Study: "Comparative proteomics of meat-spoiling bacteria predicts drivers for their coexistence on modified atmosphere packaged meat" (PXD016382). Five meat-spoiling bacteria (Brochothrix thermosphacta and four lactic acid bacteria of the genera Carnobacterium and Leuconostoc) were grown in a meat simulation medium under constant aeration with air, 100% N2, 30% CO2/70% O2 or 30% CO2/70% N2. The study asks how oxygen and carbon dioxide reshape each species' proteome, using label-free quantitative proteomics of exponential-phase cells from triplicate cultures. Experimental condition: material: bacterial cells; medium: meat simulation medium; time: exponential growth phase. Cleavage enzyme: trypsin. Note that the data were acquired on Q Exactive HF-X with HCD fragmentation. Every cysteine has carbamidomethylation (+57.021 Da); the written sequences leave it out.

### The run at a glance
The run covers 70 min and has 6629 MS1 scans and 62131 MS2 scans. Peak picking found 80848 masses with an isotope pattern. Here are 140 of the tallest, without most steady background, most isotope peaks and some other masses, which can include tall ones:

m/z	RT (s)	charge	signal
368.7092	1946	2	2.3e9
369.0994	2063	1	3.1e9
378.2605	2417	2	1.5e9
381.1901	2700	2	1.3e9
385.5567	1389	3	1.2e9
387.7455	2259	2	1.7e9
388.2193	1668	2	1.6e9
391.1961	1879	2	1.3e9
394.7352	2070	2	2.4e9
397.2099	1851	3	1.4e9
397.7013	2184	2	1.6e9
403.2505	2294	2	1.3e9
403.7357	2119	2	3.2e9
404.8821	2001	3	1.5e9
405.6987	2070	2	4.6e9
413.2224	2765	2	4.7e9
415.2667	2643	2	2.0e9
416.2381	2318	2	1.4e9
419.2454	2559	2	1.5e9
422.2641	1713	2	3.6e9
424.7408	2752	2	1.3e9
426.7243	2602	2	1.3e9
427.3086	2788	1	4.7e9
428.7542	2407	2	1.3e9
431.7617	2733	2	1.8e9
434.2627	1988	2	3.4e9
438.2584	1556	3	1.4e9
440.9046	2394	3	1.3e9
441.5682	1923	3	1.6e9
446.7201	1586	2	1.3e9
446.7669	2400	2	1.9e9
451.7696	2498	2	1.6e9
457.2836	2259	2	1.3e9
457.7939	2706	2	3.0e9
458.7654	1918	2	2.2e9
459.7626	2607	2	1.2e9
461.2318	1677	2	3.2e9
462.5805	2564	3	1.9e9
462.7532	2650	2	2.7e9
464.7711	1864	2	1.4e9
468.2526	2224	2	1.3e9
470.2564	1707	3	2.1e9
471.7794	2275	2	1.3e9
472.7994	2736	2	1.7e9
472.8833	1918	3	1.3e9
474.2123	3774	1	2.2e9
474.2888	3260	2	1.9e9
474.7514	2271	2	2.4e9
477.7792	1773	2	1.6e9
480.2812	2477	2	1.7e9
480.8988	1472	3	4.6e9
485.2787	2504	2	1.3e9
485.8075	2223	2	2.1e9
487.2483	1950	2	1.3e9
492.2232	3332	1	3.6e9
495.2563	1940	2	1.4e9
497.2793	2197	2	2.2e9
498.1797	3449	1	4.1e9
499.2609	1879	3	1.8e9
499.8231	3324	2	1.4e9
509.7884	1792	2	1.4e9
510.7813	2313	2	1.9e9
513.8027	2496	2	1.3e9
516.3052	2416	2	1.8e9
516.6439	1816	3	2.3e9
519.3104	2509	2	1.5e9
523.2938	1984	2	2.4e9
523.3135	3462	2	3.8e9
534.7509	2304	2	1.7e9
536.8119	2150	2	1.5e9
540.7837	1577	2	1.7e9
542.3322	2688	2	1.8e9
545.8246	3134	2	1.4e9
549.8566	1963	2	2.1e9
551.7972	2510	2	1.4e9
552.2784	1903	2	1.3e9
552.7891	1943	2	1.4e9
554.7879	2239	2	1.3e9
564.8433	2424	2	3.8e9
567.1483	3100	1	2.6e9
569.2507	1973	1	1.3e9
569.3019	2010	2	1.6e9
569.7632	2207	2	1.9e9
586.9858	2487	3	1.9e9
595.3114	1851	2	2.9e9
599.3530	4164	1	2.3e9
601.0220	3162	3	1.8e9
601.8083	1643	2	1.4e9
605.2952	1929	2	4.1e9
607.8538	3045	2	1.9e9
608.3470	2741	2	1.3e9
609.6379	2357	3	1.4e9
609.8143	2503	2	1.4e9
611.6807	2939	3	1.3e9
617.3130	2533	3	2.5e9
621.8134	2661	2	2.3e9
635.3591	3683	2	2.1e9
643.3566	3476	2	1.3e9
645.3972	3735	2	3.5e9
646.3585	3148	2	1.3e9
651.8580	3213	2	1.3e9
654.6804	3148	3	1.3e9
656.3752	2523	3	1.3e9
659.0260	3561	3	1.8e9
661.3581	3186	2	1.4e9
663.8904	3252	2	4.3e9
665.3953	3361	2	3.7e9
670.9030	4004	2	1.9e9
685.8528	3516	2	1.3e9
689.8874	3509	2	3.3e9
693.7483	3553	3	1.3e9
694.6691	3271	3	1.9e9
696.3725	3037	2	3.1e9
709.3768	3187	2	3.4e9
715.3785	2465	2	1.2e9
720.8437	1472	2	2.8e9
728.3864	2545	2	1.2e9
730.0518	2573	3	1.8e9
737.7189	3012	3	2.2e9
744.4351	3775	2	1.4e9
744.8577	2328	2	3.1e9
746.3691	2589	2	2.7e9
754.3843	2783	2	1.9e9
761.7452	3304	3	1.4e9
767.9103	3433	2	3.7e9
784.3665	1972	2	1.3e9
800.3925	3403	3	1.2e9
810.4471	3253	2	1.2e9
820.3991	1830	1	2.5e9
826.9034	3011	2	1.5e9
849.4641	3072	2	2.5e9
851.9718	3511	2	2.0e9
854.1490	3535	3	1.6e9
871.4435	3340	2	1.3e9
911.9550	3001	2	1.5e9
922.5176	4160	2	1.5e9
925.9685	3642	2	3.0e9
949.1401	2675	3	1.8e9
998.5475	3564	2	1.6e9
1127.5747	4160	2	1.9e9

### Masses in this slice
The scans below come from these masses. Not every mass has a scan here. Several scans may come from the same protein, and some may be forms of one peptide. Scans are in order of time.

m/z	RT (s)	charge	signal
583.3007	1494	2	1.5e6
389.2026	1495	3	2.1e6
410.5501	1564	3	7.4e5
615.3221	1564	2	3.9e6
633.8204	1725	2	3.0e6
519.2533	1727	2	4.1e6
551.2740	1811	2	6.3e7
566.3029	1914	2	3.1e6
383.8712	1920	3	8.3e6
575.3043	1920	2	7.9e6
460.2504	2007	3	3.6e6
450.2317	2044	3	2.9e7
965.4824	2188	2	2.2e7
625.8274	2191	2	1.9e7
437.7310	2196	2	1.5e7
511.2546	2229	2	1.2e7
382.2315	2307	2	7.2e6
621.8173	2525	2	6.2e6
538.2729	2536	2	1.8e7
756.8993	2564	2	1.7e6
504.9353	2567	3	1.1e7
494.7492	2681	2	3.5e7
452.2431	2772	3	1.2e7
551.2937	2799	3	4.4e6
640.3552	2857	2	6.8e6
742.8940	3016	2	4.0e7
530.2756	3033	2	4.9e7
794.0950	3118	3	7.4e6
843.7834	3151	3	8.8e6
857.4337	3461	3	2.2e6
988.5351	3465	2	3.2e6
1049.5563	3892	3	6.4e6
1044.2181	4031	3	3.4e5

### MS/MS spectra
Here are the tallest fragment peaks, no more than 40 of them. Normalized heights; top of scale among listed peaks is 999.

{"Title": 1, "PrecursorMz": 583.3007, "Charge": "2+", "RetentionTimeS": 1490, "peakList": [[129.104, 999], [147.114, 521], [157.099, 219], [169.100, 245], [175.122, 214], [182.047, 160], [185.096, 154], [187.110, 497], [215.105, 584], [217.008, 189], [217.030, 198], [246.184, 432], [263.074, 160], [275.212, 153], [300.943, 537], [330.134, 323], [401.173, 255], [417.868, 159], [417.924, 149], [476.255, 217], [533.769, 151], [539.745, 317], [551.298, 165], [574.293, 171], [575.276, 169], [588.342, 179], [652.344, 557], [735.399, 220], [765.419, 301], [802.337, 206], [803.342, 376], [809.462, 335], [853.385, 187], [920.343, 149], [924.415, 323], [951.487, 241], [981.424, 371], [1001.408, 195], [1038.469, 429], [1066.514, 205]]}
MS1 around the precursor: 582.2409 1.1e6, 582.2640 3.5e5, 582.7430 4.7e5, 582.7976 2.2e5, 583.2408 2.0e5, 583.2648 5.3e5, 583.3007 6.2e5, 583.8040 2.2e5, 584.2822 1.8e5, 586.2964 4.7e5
Interpreted peaks:
ion	m/z
y1	147.114
y2	275.212
y4	551.298
y5	652.344
y6	765.419
y8	951.487
y8^2	476.255
y9	1066.514
y9^2	533.769
b2	215.105
b3	330.134
b4	401.173
y1-H2O	129.104
y5-CH4SO	588.342
a2	187.110
p-H2O^2	574.293
What it could be:
#1 VDDAITEM(ox)KK	0.99

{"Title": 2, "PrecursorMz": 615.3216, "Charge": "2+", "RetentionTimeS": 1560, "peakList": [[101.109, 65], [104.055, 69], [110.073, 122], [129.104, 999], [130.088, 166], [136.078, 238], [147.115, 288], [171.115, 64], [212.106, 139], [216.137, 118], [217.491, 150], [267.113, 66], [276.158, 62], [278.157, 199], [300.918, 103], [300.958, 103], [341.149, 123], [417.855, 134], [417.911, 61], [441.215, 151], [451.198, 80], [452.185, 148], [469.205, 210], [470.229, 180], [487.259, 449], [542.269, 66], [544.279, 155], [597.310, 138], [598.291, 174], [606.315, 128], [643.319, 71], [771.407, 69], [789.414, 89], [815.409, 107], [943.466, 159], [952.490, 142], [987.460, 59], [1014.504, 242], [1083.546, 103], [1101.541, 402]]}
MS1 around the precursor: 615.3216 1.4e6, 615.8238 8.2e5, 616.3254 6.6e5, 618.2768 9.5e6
Interpreted peaks:
ion	m/z
y1	147.115
y2	278.157
y3	441.215
y4	542.269
y5	643.319
y7	815.409
y9	943.466
y10	1014.504
y11	1101.541
b2	216.137
b9	789.414
b10	952.490
y1-H2O	129.104
y1-NH3	130.088
b9-H2O	771.407
a1	101.109
p-H2O^2	606.315
imm. M	104.055
imm. Y	136.078
What it could be:
#1 KSAGAATTTYMK	0.99

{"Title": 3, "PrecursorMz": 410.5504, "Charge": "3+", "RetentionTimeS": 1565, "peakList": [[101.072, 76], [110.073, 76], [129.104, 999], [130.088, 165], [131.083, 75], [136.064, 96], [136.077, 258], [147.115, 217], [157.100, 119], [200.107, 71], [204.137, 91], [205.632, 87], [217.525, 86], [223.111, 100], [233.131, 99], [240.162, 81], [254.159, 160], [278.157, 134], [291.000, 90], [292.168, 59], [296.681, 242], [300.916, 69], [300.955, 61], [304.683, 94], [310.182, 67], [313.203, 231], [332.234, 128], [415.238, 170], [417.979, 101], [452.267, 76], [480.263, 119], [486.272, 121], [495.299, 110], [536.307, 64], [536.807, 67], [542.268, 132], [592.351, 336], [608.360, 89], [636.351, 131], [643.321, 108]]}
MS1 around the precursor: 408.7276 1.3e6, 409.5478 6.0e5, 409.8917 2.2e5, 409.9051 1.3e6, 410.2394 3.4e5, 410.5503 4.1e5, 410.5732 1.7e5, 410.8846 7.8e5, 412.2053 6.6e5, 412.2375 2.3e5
The same neutral mass as scan 2, in a different charge state and at about the same time. Shared peaks include scan 2's y1, y2, y4 and y5.
Interpreted peaks:
ion	m/z
y1	147.115
y2	278.157
y4	542.268
y5	643.321
b5	415.238
b6	486.272
y1-H2O	129.104
y1-NH3	130.088
internal AGA	200.107
imm. Y	136.077
What it could be:
#1 KSAGAATTTYMK	0.99
Likely interfering peptide: GVRPPEPYKGK, 3+, precursor 409.91. Ions: b2 157.100, y2 204.137, b3 313.203, y3 332.234, y4 495.299, y5 592.351, b6 636.351

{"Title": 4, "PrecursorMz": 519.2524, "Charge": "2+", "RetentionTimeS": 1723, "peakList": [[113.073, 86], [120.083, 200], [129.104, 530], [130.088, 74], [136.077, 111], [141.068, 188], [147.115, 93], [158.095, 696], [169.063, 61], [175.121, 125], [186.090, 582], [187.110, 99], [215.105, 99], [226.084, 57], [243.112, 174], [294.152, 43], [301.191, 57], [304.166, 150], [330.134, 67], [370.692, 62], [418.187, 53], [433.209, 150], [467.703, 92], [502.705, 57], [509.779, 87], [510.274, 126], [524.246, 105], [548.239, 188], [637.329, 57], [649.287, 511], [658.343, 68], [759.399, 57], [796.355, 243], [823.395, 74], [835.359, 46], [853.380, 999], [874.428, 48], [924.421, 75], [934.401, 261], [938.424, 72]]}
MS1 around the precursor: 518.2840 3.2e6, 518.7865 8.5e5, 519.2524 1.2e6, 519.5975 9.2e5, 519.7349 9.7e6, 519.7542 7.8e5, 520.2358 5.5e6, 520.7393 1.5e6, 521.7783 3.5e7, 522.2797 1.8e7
Against scan 1, this peptide measures about 128.10 Da lighter. Recurring here: that scan's b2, b3 and y1. Shifted by that mass: scan 1's y5 to 524.246 (y4 here), y6 to 637.329 (y5 here), y8 to 823.395 (y7 here), y9 to 938.424 (y8 here).
Interpreted peaks:
ion	m/z
y1	147.115
y2	294.152
y4	524.246
y5	637.329
y7	823.395
y8	938.424
b2	215.105
b3	330.134
y1-H2O	129.104
y1-NH3	130.088
y7-CH4SO	759.399
y8-CH4SO	874.428
a2	187.110
What it could be:
#1 VDDAITEM(ox)K	0.90
Likely interfering peptide: NAGFTDEER, 2+, precursor 519.74. Ions: y1 175.121, b2 186.090, b3 243.112, y2 304.166, y3 433.209, y4 548.239, y5 649.287, y6 796.355, y7 853.380, y8 924.421

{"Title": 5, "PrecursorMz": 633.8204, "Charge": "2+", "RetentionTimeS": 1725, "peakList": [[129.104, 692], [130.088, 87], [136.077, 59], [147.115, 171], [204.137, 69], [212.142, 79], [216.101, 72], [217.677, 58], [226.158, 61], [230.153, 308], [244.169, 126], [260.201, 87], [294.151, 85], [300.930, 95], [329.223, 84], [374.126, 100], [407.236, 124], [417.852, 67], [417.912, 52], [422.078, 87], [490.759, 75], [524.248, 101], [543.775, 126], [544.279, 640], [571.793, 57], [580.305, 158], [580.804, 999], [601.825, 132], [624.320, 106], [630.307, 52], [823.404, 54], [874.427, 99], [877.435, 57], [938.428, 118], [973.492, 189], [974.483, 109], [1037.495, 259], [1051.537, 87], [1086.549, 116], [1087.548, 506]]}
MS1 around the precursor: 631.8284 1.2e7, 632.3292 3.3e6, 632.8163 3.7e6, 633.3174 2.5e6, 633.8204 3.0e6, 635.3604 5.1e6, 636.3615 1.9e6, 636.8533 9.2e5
Compared with scan 4, this peptide measures about 229.14 Da heavier. The peaks in common include that scan's y1, y2, y4, y7 and y8.
Interpreted peaks:
ion	m/z
y1	147.115
y2	294.151
y4	524.248
y7	823.404
y8	938.428
y9	1037.495
b2	230.153
b3	329.223
b9	973.492
y1-H2O	129.104
y1-NH3	130.088
y8-CH4SO	874.427
b2-H2O	212.142
p-CH4SO^2	601.825
What it could be:
#1 TKVDDAITEM(ox)K	0.90

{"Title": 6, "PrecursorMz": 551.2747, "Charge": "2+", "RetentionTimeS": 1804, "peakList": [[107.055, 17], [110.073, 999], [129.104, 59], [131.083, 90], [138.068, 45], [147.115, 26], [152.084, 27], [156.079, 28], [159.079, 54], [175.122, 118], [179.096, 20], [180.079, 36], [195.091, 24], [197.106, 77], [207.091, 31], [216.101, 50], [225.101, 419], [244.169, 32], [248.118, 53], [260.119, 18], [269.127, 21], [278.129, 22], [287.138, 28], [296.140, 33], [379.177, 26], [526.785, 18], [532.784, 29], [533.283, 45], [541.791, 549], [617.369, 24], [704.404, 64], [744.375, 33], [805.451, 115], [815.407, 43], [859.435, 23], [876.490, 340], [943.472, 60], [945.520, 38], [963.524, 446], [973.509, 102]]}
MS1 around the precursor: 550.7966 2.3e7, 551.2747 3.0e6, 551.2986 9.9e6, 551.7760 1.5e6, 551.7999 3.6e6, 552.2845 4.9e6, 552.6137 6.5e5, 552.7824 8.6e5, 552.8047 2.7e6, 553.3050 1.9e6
Relative to scan 2, this peptide measures about 128.09 Da lighter. Shared peaks include scan 2's y1, y7 and y9.
Interpreted peaks:
ion	m/z
y1	147.115
y6	744.375
y7	815.407
y9	943.472
b2	159.079
b3	216.101
b4	287.138
y1-H2O	129.104
b4-H2O	269.127
a2	131.083
What it could be:
#1 SAGAATTTYMK	0.90
Likely interfering peptide: HSATSSLIER, 2+, precursor 550.80. Ions: y1 175.122, b2 225.101, b3 296.140, y5 617.369, y6 704.404, y7 805.451, y8 876.490, y9 963.524

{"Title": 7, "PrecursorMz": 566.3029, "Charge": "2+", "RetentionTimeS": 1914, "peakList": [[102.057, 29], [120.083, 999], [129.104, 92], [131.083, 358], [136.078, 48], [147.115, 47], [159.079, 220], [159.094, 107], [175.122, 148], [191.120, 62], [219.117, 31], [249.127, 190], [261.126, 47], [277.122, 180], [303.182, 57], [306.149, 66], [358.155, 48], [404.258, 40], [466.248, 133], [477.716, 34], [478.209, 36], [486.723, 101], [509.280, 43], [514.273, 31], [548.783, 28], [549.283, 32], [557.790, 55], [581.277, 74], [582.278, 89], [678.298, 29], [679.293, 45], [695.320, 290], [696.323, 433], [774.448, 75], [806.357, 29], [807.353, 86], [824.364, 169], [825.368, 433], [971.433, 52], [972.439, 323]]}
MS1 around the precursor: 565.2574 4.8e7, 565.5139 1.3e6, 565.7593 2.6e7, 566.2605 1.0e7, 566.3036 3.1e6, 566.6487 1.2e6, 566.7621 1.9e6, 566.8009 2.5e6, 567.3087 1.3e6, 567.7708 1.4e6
Interpreted peaks:
ion	m/z
y1	147.115
y3	404.258
y6	774.448
y8^2	509.280
b3	358.155
y1-H2O	129.104
p-NH3^2	557.790
imm. E	102.057
imm. W	159.094
What it could be:
#1 NGWEQIKEK	0.90

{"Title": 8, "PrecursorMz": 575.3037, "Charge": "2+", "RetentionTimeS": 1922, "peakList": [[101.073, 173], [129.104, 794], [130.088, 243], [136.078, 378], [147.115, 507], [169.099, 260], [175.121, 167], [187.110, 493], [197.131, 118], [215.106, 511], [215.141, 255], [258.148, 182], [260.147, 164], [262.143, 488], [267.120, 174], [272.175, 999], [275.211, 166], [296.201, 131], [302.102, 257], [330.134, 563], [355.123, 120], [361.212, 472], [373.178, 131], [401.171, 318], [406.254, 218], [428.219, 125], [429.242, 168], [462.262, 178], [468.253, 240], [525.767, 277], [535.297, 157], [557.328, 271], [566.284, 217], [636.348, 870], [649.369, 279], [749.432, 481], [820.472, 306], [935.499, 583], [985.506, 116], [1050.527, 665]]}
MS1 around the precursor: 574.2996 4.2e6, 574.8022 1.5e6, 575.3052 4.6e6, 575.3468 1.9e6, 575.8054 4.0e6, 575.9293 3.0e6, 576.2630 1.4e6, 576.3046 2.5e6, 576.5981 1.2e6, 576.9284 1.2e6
Relative to scan 1, this peptide measures about 15.99 Da lighter. Shared peaks include scan 1's b2, b3, b4, y1 and y2. Shifted by that mass, divided by the ion's charge: scan 1's y4 to 535.297, y5 to 636.348, y6 to 749.432, y8 to 935.499, y8^2 to 468.253.
Interpreted peaks:
ion	m/z
y1	147.115
y2	275.211
y3	406.254
y4	535.297
y5	636.348
y6	749.432
y7	820.472
y8	935.499
y8^2	468.253
y9	1050.527
y9^2	525.767
b2	215.106
b3	330.134
b4	401.171
y1-H2O	129.104
y1-NH3	130.088
a2	187.110
a4	373.178
internal IT-H2O	197.131
internal IT	215.141
internal MK	260.147
internal DDA	302.102
What it could be:
#1 VDDAITEMKK	0.99

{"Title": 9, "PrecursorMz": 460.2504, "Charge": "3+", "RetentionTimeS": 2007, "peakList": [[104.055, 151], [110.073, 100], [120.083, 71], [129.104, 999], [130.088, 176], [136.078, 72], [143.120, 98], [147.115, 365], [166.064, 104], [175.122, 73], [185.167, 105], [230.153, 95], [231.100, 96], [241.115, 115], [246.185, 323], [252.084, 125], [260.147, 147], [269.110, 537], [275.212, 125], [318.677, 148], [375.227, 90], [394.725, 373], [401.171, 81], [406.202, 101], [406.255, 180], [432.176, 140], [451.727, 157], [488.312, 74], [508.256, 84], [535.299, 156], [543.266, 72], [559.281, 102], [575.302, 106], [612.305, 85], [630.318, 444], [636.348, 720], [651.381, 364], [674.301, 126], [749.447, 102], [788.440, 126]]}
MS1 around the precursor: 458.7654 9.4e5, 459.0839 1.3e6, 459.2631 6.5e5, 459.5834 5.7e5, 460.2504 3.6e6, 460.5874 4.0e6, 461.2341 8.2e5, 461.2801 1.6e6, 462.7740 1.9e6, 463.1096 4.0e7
Compared with scan 8, this peptide measures about 229.14 Da heavier. Shared peaks include scan 8's y1, y2, y3, y4 and y5. Shifted by that mass: that scan's b3 to 559.281 (b5 here), b4 to 630.318 (b6 here).
Interpreted peaks:
ion	m/z
y1	147.115
y2	275.212
y3	406.255
y4	535.299
y5	636.348
y5^2	318.677
y10^2	575.302
b2	230.153
b5	559.281
b6	630.318
y1-H2O	129.104
y1-NH3	130.088
b6-H2O	612.305
internal VDDA	401.171
imm. M	104.055
What it could be:
#1 TKVDDAITEMKK	0.90

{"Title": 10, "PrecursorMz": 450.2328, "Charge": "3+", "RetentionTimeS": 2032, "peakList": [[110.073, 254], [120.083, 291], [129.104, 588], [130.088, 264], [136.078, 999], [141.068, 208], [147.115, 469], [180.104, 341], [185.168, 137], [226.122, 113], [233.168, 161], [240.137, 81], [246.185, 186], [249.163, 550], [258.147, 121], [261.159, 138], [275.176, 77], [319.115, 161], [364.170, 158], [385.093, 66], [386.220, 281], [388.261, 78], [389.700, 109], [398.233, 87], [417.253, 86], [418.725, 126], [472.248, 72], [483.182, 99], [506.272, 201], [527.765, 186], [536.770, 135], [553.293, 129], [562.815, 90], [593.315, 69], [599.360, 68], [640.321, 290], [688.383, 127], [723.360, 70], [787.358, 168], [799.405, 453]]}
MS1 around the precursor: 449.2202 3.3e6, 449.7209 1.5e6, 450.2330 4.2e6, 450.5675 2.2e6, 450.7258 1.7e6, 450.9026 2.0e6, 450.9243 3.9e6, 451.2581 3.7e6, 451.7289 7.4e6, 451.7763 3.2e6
Interpreted peaks:
ion	m/z
y1	147.115
y2	261.159
y4	417.253
y8^2	472.248
y9^2	536.770
y10^2	593.315
y1-H2O	129.104
y1-NH3	130.088
y9-H2O^2	527.765
b6-NH3	787.358
a2	249.163
imm. H	110.073
imm. F	120.083
imm. Y	136.078
What it could be:
#1 YIEFNHQGVNK	0.99

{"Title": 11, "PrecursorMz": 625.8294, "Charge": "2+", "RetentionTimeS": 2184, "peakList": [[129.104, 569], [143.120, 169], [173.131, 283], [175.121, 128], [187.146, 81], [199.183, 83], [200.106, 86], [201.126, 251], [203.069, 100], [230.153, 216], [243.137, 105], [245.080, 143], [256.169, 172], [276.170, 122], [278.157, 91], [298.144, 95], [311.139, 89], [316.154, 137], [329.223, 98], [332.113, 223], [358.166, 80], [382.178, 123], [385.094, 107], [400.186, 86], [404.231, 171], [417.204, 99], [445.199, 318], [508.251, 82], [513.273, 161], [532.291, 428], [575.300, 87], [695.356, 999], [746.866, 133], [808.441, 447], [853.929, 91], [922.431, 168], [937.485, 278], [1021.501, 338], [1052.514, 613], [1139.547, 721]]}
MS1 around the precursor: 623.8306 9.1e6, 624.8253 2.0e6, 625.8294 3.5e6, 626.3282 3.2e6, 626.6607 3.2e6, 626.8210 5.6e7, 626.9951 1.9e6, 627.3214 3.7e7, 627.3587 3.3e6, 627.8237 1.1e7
Relative to scan 5, this peptide measures about 15.98 Da lighter. Shared peaks include that scan's b2 and b3. Shifted by that mass: that scan's y8 to 922.431, y9 to 1021.501.
Interpreted peaks:
ion	m/z
y2	278.157
y4	508.251
y8	922.431
y9	1021.501
y10^2	575.300
b2	230.153
b3	329.223
y1-H2O	129.104
What it could be:
#1 TKVDDAITEMK	0.90
Likely interfering peptide: ISDELYQQTR, 2+, precursor 626.82. Ions: y1 175.121, b2 201.126, y2 276.170, b3 316.154, y3 404.231, b4 445.199, y4 532.291, y5 695.356, y6 808.441, y7 937.485, y8 1052.514, y9 1139.547

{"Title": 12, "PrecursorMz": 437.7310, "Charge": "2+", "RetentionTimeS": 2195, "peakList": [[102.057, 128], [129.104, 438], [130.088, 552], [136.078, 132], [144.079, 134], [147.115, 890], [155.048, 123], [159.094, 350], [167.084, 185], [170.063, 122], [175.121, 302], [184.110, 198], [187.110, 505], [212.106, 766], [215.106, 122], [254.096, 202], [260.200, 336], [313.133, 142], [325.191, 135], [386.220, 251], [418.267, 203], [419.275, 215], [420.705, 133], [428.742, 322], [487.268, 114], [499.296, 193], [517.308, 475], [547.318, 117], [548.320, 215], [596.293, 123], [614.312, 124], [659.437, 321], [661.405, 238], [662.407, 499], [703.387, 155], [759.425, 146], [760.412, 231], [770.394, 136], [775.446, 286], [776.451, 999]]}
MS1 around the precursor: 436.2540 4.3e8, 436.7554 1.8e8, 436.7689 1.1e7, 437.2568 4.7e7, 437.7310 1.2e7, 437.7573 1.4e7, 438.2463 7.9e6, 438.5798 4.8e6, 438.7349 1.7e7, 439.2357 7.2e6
Interpreted peaks:
ion	m/z
y1	147.115
y2	260.200
y4	517.308
y5	703.387
y6	760.412
y1-H2O	129.104
y1-NH3	130.088
y4-H2O	499.296
b2-NH3	155.048
a2	144.079
imm. E	102.057
imm. W	159.094
What it could be:
#1 NGWEQIK	0.99

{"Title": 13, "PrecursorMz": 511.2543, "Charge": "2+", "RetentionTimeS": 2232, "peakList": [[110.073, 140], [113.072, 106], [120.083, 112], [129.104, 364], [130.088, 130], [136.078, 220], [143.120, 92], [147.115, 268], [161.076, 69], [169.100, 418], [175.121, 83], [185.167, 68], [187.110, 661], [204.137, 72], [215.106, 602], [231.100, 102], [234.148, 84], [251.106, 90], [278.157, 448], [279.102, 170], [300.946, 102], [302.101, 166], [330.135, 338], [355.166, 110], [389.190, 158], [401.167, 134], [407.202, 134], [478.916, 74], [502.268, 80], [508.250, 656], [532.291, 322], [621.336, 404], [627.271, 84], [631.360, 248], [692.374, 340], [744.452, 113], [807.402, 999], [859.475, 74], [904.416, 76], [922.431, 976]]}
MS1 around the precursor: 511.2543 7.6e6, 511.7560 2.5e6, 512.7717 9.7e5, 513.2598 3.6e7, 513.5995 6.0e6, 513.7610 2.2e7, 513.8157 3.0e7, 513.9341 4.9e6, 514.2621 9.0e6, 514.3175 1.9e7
Against scan 4, the neutral mass is about 16.00 Da lighter. Shared peaks include scan 4's b2, b3 and y1. Moved by the same mass: scan 4's y2 to 278.157, y4 to 508.250, y5 to 621.336, y7 to 807.402, y8 to 922.431.
Interpreted peaks:
ion	m/z
y1	147.115
y2	278.157
y3	407.202
y4	508.250
y5	621.336
y6	692.374
y7	807.402
y8	922.431
b2	215.106
b3	330.135
b4	401.167
y1-H2O	129.104
y1-NH3	130.088
y3-H2O	389.190
y8-H2O	904.416
a2	187.110
internal TE	231.100
internal DDA	302.101
What it could be:
#1 VDDAITEMK	0.99

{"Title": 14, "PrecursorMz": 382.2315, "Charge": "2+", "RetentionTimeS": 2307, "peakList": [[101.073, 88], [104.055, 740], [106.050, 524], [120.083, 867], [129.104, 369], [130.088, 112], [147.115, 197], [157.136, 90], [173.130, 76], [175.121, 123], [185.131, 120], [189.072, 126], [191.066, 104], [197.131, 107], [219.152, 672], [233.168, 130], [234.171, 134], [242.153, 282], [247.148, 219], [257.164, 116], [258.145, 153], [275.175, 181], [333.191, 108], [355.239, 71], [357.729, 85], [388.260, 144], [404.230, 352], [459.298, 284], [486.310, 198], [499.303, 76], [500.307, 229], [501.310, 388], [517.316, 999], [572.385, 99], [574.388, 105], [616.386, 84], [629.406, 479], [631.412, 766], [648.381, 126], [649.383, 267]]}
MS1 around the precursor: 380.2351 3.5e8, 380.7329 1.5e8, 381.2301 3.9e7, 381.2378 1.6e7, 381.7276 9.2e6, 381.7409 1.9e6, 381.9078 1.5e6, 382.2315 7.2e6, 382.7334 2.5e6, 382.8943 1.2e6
Interpreted peaks:
ion	m/z
y1	175.121
y3	333.191
y4	404.230
y5	517.316
y6	616.386
b2	247.148
y5-H2O	499.303
a2	219.152
imm. F	120.083
What it could be:
#1 FVIATGR	0.99
Likely interfering peptide: MGIALQK, 2+, precursor 380.73. Ions: y1 147.115, b2 189.072, y2 275.175, y3 388.260, y4 459.298, y5 572.385, y6 629.406

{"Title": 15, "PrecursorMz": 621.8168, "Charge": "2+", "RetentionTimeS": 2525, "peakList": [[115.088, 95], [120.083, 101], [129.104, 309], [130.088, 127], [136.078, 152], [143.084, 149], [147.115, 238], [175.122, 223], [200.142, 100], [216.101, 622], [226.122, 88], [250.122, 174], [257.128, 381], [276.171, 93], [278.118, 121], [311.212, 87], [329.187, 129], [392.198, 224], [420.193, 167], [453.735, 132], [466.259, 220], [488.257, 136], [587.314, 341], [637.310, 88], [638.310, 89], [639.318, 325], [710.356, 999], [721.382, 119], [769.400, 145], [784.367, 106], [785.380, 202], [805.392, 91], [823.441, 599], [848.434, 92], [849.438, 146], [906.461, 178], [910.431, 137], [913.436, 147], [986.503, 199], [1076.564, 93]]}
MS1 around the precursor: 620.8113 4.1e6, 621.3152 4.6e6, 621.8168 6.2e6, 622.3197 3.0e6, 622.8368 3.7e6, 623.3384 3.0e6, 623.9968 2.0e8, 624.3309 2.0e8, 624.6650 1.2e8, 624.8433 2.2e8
Interpreted peaks:
ion	m/z
y1	175.122
y5	639.318
y6	710.356
y7	823.441
y8	986.503
b2	143.084
b3	257.128
b4	420.193
a2	115.088
a4	392.198
internal NY-CO	250.122
internal NY	278.118
imm. F	120.083
imm. Y	136.078
What it could be:
#1 AANYIASETFR	0.99

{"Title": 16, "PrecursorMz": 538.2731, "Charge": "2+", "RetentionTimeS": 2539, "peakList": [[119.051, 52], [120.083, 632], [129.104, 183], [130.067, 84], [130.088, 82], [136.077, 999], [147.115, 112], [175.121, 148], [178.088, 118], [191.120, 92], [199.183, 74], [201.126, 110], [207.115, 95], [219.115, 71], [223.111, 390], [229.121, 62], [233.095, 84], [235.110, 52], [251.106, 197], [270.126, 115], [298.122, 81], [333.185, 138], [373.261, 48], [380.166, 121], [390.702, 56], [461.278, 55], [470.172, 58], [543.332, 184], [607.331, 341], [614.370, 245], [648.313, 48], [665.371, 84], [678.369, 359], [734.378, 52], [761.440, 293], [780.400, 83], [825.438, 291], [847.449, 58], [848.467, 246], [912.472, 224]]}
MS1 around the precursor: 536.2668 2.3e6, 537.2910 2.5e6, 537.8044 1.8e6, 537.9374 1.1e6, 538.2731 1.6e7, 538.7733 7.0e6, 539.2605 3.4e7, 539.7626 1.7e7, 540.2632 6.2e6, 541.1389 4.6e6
Interpreted peaks:
ion	m/z
y1	175.121
y3	373.261
y5	607.331
y6	678.369
y7	825.438
y8	912.472
b2	251.106
y5-CH4SO	543.332
y6-CH4SO	614.370
y7-CH4SO	761.440
b2-H2O	233.095
b3-H2O	380.166
a2	223.111
internal FA-CO	191.120
internal SF-CO	207.115
internal FA	219.115
internal SF	235.110
imm. F	120.083
imm. Y	136.077
What it could be:
#1 YSFASM(ox)VVR	0.99

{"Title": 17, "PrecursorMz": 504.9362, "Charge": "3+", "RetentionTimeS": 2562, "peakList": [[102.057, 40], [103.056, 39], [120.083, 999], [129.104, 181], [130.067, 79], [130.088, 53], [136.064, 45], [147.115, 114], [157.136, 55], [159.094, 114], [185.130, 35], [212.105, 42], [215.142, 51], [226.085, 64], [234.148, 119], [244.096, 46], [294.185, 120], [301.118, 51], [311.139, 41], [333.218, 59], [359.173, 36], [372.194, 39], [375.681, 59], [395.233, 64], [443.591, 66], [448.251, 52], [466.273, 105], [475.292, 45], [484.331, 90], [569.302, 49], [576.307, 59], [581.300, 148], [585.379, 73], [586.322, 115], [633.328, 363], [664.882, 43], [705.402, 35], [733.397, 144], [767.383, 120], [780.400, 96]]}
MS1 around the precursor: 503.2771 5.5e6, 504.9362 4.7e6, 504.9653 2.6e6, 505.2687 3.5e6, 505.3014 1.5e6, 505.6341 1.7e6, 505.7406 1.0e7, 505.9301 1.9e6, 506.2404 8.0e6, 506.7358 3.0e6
Interpreted peaks:
ion	m/z
y1	147.115
y2	234.148
y3	333.218
y6	576.307
y7	633.328
y8	780.400
b5	586.322
b6	733.397
y1-H2O	129.104
y1-NH3	130.088
b5-NH3	569.302
a6	705.402
internal GAD	244.096
internal GGAD	301.118
imm. E	102.057
imm. F	120.083
What it could be:
#1 KLSEQFFGGADVSK	0.99

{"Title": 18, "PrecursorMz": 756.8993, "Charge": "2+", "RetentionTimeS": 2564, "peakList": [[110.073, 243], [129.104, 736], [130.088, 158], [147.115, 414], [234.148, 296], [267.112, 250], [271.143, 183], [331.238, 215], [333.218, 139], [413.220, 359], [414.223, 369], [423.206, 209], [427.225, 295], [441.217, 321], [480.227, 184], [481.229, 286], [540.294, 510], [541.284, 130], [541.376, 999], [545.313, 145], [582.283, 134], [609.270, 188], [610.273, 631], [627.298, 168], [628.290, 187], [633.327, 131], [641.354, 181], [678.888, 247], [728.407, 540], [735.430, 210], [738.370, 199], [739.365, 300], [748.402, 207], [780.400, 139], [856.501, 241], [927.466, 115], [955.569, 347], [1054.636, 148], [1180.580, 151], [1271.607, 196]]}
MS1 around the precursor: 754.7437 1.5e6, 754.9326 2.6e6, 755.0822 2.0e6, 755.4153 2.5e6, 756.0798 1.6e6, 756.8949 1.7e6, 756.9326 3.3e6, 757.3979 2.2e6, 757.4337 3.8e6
The same neutral mass as scan 17, at another charge and at about the same time. Shared peaks include scan 17's y1, y2, y3, y7 and y8.
Interpreted peaks:
ion	m/z
y1	147.115
y2	234.148
y3	333.218
y7	633.327
y8	780.400
y9	927.466
y12	1271.607
b11	1180.580
y1-H2O	129.104
y1-NH3	130.088
y12-H2O^2	627.298
b11-NH3^2	582.283
What it could be:
#1 KLSEQFFGGADVSK	0.99

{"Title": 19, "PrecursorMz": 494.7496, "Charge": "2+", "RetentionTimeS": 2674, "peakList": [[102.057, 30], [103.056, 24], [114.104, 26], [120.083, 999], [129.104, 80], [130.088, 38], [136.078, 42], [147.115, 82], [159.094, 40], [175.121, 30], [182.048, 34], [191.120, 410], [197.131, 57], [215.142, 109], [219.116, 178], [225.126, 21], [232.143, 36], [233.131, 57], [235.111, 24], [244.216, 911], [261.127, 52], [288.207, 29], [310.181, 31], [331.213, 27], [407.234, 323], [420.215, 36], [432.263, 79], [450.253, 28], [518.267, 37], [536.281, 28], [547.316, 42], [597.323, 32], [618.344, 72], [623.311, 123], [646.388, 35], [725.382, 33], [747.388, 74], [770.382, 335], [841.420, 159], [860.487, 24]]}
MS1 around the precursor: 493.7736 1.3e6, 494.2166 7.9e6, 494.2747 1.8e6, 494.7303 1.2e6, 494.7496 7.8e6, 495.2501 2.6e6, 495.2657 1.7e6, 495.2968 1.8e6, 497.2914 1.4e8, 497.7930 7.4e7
Interpreted peaks:
ion	m/z
y1	147.115
y2	310.181
y3	407.234
y4	536.281
y5	623.311
y6	770.382
y7	841.420
b2	219.116
y1-H2O	129.104
y1-NH3	130.088
y4-H2O	518.267
a2	191.120
internal PY-CO	233.131
internal FS	235.111
internal PY	261.127
imm. E	102.057
imm. F	120.083
imm. Y	136.078
What it could be:
#1 FAFSEPYK	0.99
Likely interfering peptide: EIEWTVGR, 2+, precursor 495.26. Ions: y1 175.121, y2 232.143, y3 331.213, y4 432.263, y5 618.344, y6 747.388

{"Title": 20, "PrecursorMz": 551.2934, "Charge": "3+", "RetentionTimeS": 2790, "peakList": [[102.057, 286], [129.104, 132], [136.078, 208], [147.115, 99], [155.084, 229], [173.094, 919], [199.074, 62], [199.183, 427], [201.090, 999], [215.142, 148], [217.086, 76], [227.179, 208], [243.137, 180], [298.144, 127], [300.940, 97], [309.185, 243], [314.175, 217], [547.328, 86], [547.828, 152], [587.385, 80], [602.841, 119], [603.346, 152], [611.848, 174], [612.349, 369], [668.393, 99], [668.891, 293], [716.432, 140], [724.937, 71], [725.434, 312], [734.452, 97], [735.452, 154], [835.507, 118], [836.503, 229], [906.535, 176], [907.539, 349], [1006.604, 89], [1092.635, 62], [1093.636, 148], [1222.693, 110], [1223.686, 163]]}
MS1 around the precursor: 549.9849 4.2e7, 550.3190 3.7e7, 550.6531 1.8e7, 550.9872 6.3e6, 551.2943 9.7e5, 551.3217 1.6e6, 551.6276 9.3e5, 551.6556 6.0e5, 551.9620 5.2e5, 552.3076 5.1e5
Interpreted peaks:
ion	m/z
y1	147.115
y5	587.385
y6	716.432
a2	217.086
imm. Y	136.078
What it could be:
#1 DEKELTGYEVEIVK	0.60

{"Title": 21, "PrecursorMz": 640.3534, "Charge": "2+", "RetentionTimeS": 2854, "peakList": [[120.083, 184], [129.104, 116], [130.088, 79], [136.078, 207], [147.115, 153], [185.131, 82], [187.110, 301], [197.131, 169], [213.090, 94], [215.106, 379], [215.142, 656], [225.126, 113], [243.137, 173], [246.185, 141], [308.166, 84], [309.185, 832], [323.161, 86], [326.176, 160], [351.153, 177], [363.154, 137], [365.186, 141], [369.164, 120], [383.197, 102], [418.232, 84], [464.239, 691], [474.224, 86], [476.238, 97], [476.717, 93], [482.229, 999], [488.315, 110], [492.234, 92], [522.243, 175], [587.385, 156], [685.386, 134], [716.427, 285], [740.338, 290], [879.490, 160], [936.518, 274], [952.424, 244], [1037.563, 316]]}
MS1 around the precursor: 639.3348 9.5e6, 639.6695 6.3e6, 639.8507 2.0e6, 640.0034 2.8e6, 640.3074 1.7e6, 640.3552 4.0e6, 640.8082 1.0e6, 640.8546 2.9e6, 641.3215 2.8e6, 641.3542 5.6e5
Interpreted peaks:
ion	m/z
y1	147.115
y2	246.185
y4	488.315
y5	587.385
y6	716.427
y7	879.490
y8	936.518
y9	1037.563
b2	243.137
y1-H2O	129.104
y1-NH3	130.088
b2-H2O	225.126
b3-H2O	326.176
b4-H2O	383.197
a2	215.142
imm. Y	136.078
What it could be:
#1 ELTGYEVEIVK	0.99

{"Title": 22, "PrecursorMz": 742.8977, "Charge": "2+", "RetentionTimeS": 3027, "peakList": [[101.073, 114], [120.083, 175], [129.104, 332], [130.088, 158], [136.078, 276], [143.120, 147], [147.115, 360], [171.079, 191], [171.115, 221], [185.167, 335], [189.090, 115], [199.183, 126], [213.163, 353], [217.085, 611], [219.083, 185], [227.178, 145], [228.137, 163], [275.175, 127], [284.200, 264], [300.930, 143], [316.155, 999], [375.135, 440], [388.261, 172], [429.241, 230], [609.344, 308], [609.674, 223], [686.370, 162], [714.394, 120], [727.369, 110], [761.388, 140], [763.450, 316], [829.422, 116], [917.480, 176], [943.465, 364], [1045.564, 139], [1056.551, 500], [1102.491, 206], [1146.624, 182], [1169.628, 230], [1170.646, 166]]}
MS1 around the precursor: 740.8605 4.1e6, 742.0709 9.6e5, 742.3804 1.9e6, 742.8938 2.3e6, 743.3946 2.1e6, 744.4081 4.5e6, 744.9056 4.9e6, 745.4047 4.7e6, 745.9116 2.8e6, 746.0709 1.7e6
Interpreted peaks:
ion	m/z
y1	147.115
y2	275.175
y3	388.261
y5	714.394
y6	829.422
y7	943.465
y8	1056.551
y9	1169.628
b2	217.085
b3	316.155
b4	429.241
y1-H2O	129.104
y1-NH3	130.088
a2	189.090
internal VI-CO	185.167
internal IL-CO	199.183
internal VI	213.163
internal IL	227.178
internal LN	228.137
imm. Q	101.073
imm. Y	136.078
What it could be:
#1 TDVILNDYYLQK	0.99

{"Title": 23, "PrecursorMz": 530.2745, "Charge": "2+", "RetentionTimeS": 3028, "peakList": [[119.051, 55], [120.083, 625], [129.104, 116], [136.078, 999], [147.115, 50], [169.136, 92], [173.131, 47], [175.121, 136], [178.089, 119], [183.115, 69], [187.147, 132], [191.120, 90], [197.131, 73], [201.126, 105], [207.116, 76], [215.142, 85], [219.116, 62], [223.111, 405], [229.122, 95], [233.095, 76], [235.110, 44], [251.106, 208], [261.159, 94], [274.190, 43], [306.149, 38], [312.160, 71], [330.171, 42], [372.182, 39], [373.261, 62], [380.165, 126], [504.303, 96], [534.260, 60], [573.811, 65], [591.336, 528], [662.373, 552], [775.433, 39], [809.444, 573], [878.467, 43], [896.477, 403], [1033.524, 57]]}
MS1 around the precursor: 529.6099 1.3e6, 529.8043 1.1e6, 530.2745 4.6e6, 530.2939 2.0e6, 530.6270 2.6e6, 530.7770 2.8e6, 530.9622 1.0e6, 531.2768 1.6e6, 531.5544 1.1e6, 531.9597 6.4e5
Compared with scan 16, the neutral mass is about 16.00 Da lighter. Recurring here: that scan's b2, y1 and y3. Shifted by that mass: scan 16's y5 to 591.336, y6 to 662.373, y7 to 809.444, y8 to 896.477.
Interpreted peaks:
ion	m/z
y1	175.121
y2	274.190
y3	373.261
y4	504.303
y5	591.336
y6	662.373
y7	809.444
y8	896.477
b2	251.106
y8-H2O	878.467
b2-H2O	233.095
b3-H2O	380.165
a2	223.111
internal FA-CO	191.120
internal SF-CO	207.116
internal FA	219.116
internal SF	235.110
internal SFA	306.149
imm. F	120.083
imm. Y	136.078
What it could be:
#1 YSFASMVVR	0.99

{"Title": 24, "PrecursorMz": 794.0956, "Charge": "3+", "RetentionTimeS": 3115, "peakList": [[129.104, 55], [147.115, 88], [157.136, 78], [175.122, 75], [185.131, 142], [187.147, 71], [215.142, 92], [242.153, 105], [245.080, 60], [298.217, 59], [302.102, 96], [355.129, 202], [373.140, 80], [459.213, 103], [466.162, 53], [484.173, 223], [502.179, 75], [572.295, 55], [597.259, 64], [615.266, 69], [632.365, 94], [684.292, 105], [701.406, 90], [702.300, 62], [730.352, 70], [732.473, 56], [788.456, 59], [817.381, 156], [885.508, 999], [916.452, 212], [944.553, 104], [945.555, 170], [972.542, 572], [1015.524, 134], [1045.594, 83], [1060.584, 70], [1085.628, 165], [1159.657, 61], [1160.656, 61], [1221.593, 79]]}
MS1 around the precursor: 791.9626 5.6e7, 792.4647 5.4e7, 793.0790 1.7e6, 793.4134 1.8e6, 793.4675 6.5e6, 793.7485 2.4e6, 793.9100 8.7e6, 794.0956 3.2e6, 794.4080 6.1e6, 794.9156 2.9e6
Interpreted peaks:
ion	m/z
y1	147.115
y11	1221.593
b10	1045.594
What it could be:
#1 LGIPHNQTIAIGDNTNDLTMIK picked at isotope +1	0.50

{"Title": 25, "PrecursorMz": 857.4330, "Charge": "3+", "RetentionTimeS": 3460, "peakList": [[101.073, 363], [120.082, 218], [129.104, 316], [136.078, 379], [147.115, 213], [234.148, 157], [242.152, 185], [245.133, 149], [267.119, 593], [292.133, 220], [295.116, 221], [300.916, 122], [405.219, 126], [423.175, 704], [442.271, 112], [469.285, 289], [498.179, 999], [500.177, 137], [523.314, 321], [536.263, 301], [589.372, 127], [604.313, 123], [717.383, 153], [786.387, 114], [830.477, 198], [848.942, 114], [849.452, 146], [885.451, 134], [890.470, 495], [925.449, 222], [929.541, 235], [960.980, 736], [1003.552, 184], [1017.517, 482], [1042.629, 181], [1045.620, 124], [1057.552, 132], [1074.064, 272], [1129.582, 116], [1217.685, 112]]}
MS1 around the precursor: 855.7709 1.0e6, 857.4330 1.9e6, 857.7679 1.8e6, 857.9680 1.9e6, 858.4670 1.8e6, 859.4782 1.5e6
Interpreted peaks:
ion	m/z
y1	147.115
y2	234.148
y5	589.372
y8	890.470
y9	1003.552
y11	1217.685
y16^2	925.449
y17^2	960.980
y18^2	1017.517
y19^2	1074.064
b2	295.116
b3	423.175
b4	536.263
y1-H2O	129.104
y20-NH3^2	1129.582
a2	267.119
internal QL	242.152
internal YQ	292.133
internal YQL	405.219
imm. Q	101.073
imm. Y	136.078
What it could be:
#1 MYQLIACDLDETLIGEDKQVSK picked at isotope +1	0.99

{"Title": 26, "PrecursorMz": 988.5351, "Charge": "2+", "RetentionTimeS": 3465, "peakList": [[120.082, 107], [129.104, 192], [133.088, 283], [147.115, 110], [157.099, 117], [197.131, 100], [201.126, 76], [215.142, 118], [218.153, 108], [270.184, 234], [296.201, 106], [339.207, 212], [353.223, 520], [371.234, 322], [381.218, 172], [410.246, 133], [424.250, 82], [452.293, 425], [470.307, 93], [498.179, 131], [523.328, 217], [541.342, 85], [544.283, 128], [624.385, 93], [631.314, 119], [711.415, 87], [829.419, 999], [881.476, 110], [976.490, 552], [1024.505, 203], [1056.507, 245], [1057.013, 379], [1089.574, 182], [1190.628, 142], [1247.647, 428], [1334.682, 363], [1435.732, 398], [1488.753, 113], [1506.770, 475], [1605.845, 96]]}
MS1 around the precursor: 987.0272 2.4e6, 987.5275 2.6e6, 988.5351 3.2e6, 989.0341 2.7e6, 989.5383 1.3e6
Interpreted peaks:
ion	m/z
y1	147.115
y2	218.153
y3	381.218
y4	544.283
y5	631.314
y7	829.419
y8	976.490
y9	1089.574
y10	1190.628
y11	1247.647
y12	1334.682
y13	1435.732
y14	1506.770
y15	1605.845
b2	157.099
b3	270.184
b4	371.234
b5	470.307
b6	541.342
y2-NH3	201.126
y14-H2O	1488.753
b4-H2O	353.223
b5-H2O	452.293
b6-H2O	523.328
b7-H2O	624.385
b8-H2O	711.415
a2	129.104
internal LT-H2O	197.131
internal LT	215.142
imm. F	120.082
What it could be:
#1 GVLTVATSGTLFPTSYYAK	0.99

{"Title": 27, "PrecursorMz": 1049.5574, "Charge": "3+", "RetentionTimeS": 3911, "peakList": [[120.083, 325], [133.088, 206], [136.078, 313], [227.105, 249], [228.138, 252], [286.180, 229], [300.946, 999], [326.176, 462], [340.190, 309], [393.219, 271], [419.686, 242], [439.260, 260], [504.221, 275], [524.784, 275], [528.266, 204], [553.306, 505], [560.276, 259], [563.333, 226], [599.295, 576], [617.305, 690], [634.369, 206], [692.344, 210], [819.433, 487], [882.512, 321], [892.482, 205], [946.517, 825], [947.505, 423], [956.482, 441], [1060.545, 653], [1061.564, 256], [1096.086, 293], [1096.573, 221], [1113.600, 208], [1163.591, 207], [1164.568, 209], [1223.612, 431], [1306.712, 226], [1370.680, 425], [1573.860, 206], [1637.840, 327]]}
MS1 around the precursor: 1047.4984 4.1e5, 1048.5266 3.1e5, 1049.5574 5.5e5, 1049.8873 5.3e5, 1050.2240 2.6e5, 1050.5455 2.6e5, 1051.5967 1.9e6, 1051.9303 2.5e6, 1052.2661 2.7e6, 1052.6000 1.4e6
Interpreted peaks:
ion	m/z
y3	393.219
y5	563.333
y6	634.369
y9	946.517
y10	1060.545
y11	1223.612
y12	1370.680
y15	1637.840
y15^2	819.433
b5	504.221
b6	617.305
b9	956.482
y9-CH4SO	882.512
b6-H2O	599.295
internal PE	227.105
internal IN	228.138
internal PVE	326.176
internal LPE	340.190
internal EIPV	439.260
internal PVEIN	553.306
internal PGLFYN	692.344
imm. F	120.083
imm. Y	136.078
What it could be:
#1 MATEALPEIPVEINPGLFYNPSQAGLVM(ox)K picked at isotope +1	0.85

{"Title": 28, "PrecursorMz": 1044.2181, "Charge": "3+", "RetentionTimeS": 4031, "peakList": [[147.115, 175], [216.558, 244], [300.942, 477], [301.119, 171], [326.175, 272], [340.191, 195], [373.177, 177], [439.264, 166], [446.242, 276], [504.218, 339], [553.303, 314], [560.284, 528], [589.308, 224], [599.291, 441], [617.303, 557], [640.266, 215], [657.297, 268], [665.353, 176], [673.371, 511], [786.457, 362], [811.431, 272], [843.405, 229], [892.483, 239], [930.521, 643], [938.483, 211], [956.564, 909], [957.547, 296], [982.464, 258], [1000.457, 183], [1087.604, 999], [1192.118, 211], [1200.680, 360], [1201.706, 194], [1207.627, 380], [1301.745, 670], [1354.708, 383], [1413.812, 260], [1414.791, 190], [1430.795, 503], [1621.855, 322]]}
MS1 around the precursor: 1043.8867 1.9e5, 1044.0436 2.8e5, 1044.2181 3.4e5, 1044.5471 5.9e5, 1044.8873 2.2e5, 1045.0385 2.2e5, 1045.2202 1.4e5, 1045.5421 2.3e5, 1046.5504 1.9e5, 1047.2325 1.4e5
Interpreted peaks:
ion	m/z
y1	147.115
y9	930.521
y11	1207.627
y12	1354.708
y15	1621.855
y15^2	811.431
y20^2	1087.604
b5	504.218
b6	617.303
b8	843.405
b6-H2O	599.291
b9-H2O	938.483
a6	589.308
internal PVE	326.175
internal LPE	340.191
internal ATEA	373.177
internal PVEIN	553.303
What it could be:
#1 MATEALPEIPVEINPGLFYNPSQAGLVMK picked at isotope +1	0.75
#2 MATEALPEIPVEIN(deam)PGLFYNPSQAGLVMK	0.15

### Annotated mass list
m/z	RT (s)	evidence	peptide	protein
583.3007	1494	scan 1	VDDAITEM(ox)KK	Transporter substrate-binding domain-containing protein (A0AAW9K2A5)
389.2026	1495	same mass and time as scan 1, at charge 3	VDDAITEM(ox)KK	Transporter substrate-binding domain-containing protein (A0AAW9K2A5)
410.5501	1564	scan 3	KSAGAATTTYMK	Transporter substrate-binding domain-containing protein (A0AAW9K2A5)
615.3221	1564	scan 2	KSAGAATTTYMK	Transporter substrate-binding domain-containing protein (A0AAW9K2A5)
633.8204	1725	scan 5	TKVDDAITEM(ox)K	Transporter substrate-binding domain-containing protein (A0AAW9K2A5)
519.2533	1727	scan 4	VDDAITEM(ox)K	Transporter substrate-binding domain-containing protein (A0AAW9K2A5)
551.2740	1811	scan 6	SAGAATTTYMK	Transporter substrate-binding domain-containing protein (A0AAW9K2A5)
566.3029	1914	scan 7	NGWEQIKEK	Transporter substrate-binding domain-containing protein (A0AAW9K2A5)
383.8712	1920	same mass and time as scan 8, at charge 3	VDDAITEMKK	Transporter substrate-binding domain-containing protein (A0AAW9K2A5)
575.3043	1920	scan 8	VDDAITEMKK	Transporter substrate-binding domain-containing protein (A0AAW9K2A5)
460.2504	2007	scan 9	TKVDDAITEMKK	Transporter substrate-binding domain-containing protein (A0AAW9K2A5)
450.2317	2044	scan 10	YIEFNHQGVNK	Cof-type HAD-IIB family hydrolase (A0AAW9KAX8)
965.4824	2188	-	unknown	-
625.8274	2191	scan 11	TKVDDAITEMK	Transporter substrate-binding domain-containing protein (A0AAW9K2A5)
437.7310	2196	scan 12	NGWEQIK	Transporter substrate-binding domain-containing protein (A0AAW9K2A5)
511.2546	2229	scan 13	VDDAITEMK	Transporter substrate-binding domain-containing protein (A0AAW9K2A5)
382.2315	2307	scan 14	FVIATGR	Cof-type HAD-IIB family hydrolase (A0AAW9KAX8)
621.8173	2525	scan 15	AANYIASETFR	Cof-type HAD-IIB family hydrolase (A0AAW9KAX8)
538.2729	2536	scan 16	YSFASM(ox)VVR	Transporter substrate-binding domain-containing protein (A0AAW9K2A5)
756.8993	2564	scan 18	KLSEQFFGGADVSK	Transporter substrate-binding domain-containing protein (A0AAW9K2A5)
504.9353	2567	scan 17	KLSEQFFGGADVSK	Transporter substrate-binding domain-containing protein (A0AAW9K2A5)
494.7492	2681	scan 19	FAFSEPYK	Transporter substrate-binding domain-containing protein (A0AAW9K2A5)
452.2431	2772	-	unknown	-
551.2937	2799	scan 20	DEKELTGYEVEIVK (uncertain)	Transporter substrate-binding domain-containing protein (A0AAW9K2A5), if the peptide is right
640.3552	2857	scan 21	ELTGYEVEIVK	Transporter substrate-binding domain-containing protein (A0AAW9K2A5)
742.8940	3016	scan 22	TDVILNDYYLQK	Transporter substrate-binding domain-containing protein (A0AAW9K2A5)
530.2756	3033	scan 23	YSFASMVVR	Transporter substrate-binding domain-containing protein (A0AAW9K2A5)
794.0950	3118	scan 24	LGIPHNQTIAIGDNTNDLTMIK picked at isotope +1 (only a guess)	Cof-type HAD-IIB family hydrolase (A0AAW9KAX8), if the peptide is right
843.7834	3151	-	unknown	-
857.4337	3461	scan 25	MYQLIACDLDETLIGEDKQVSK picked at isotope +1	Cof-type HAD-IIB family hydrolase (A0AAW9KAX8)
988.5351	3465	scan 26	GVLTVATSGTLFPTSYYAK	Transporter substrate-binding domain-containing protein (A0AAW9K2A5)
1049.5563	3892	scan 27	MATEALPEIPVEINPGLFYNPSQAGLVM(ox)K picked at isotope +1	Transporter substrate-binding domain-containing protein (A0AAW9K2A5)
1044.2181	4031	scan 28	MATEALPEIPVEINPGLFYNPSQAGLVMK picked at isotope +1 (uncertain)	Transporter substrate-binding domain-containing protein (A0AAW9K2A5)

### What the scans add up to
- Scans 1, 2, 3, 4, 5, 6, 7, 8, 9, 11, 12, 13, 16, 17, 18, 19, 21, 22, 23, 26, 27 and 28: 15 peptides of Transporter substrate-binding domain-containing protein (RAK27_02715, A0AAW9K2A5). These scans cover residues 39-66, 70-80, 126-142, 159-170, 199-239, 247-258 and 264-277 of its 290 residues. Scan 20 may belong here too.
- Scans 10, 14, 15 and 25: 4 peptides of Cof-type HAD-IIB family hydrolase (RAK27_11630, A0AAW9KAX8). These scans cover residues 1-22, 38-44, 188-198 and 248-258 of its 272 residues. Scan 24 may belong here too.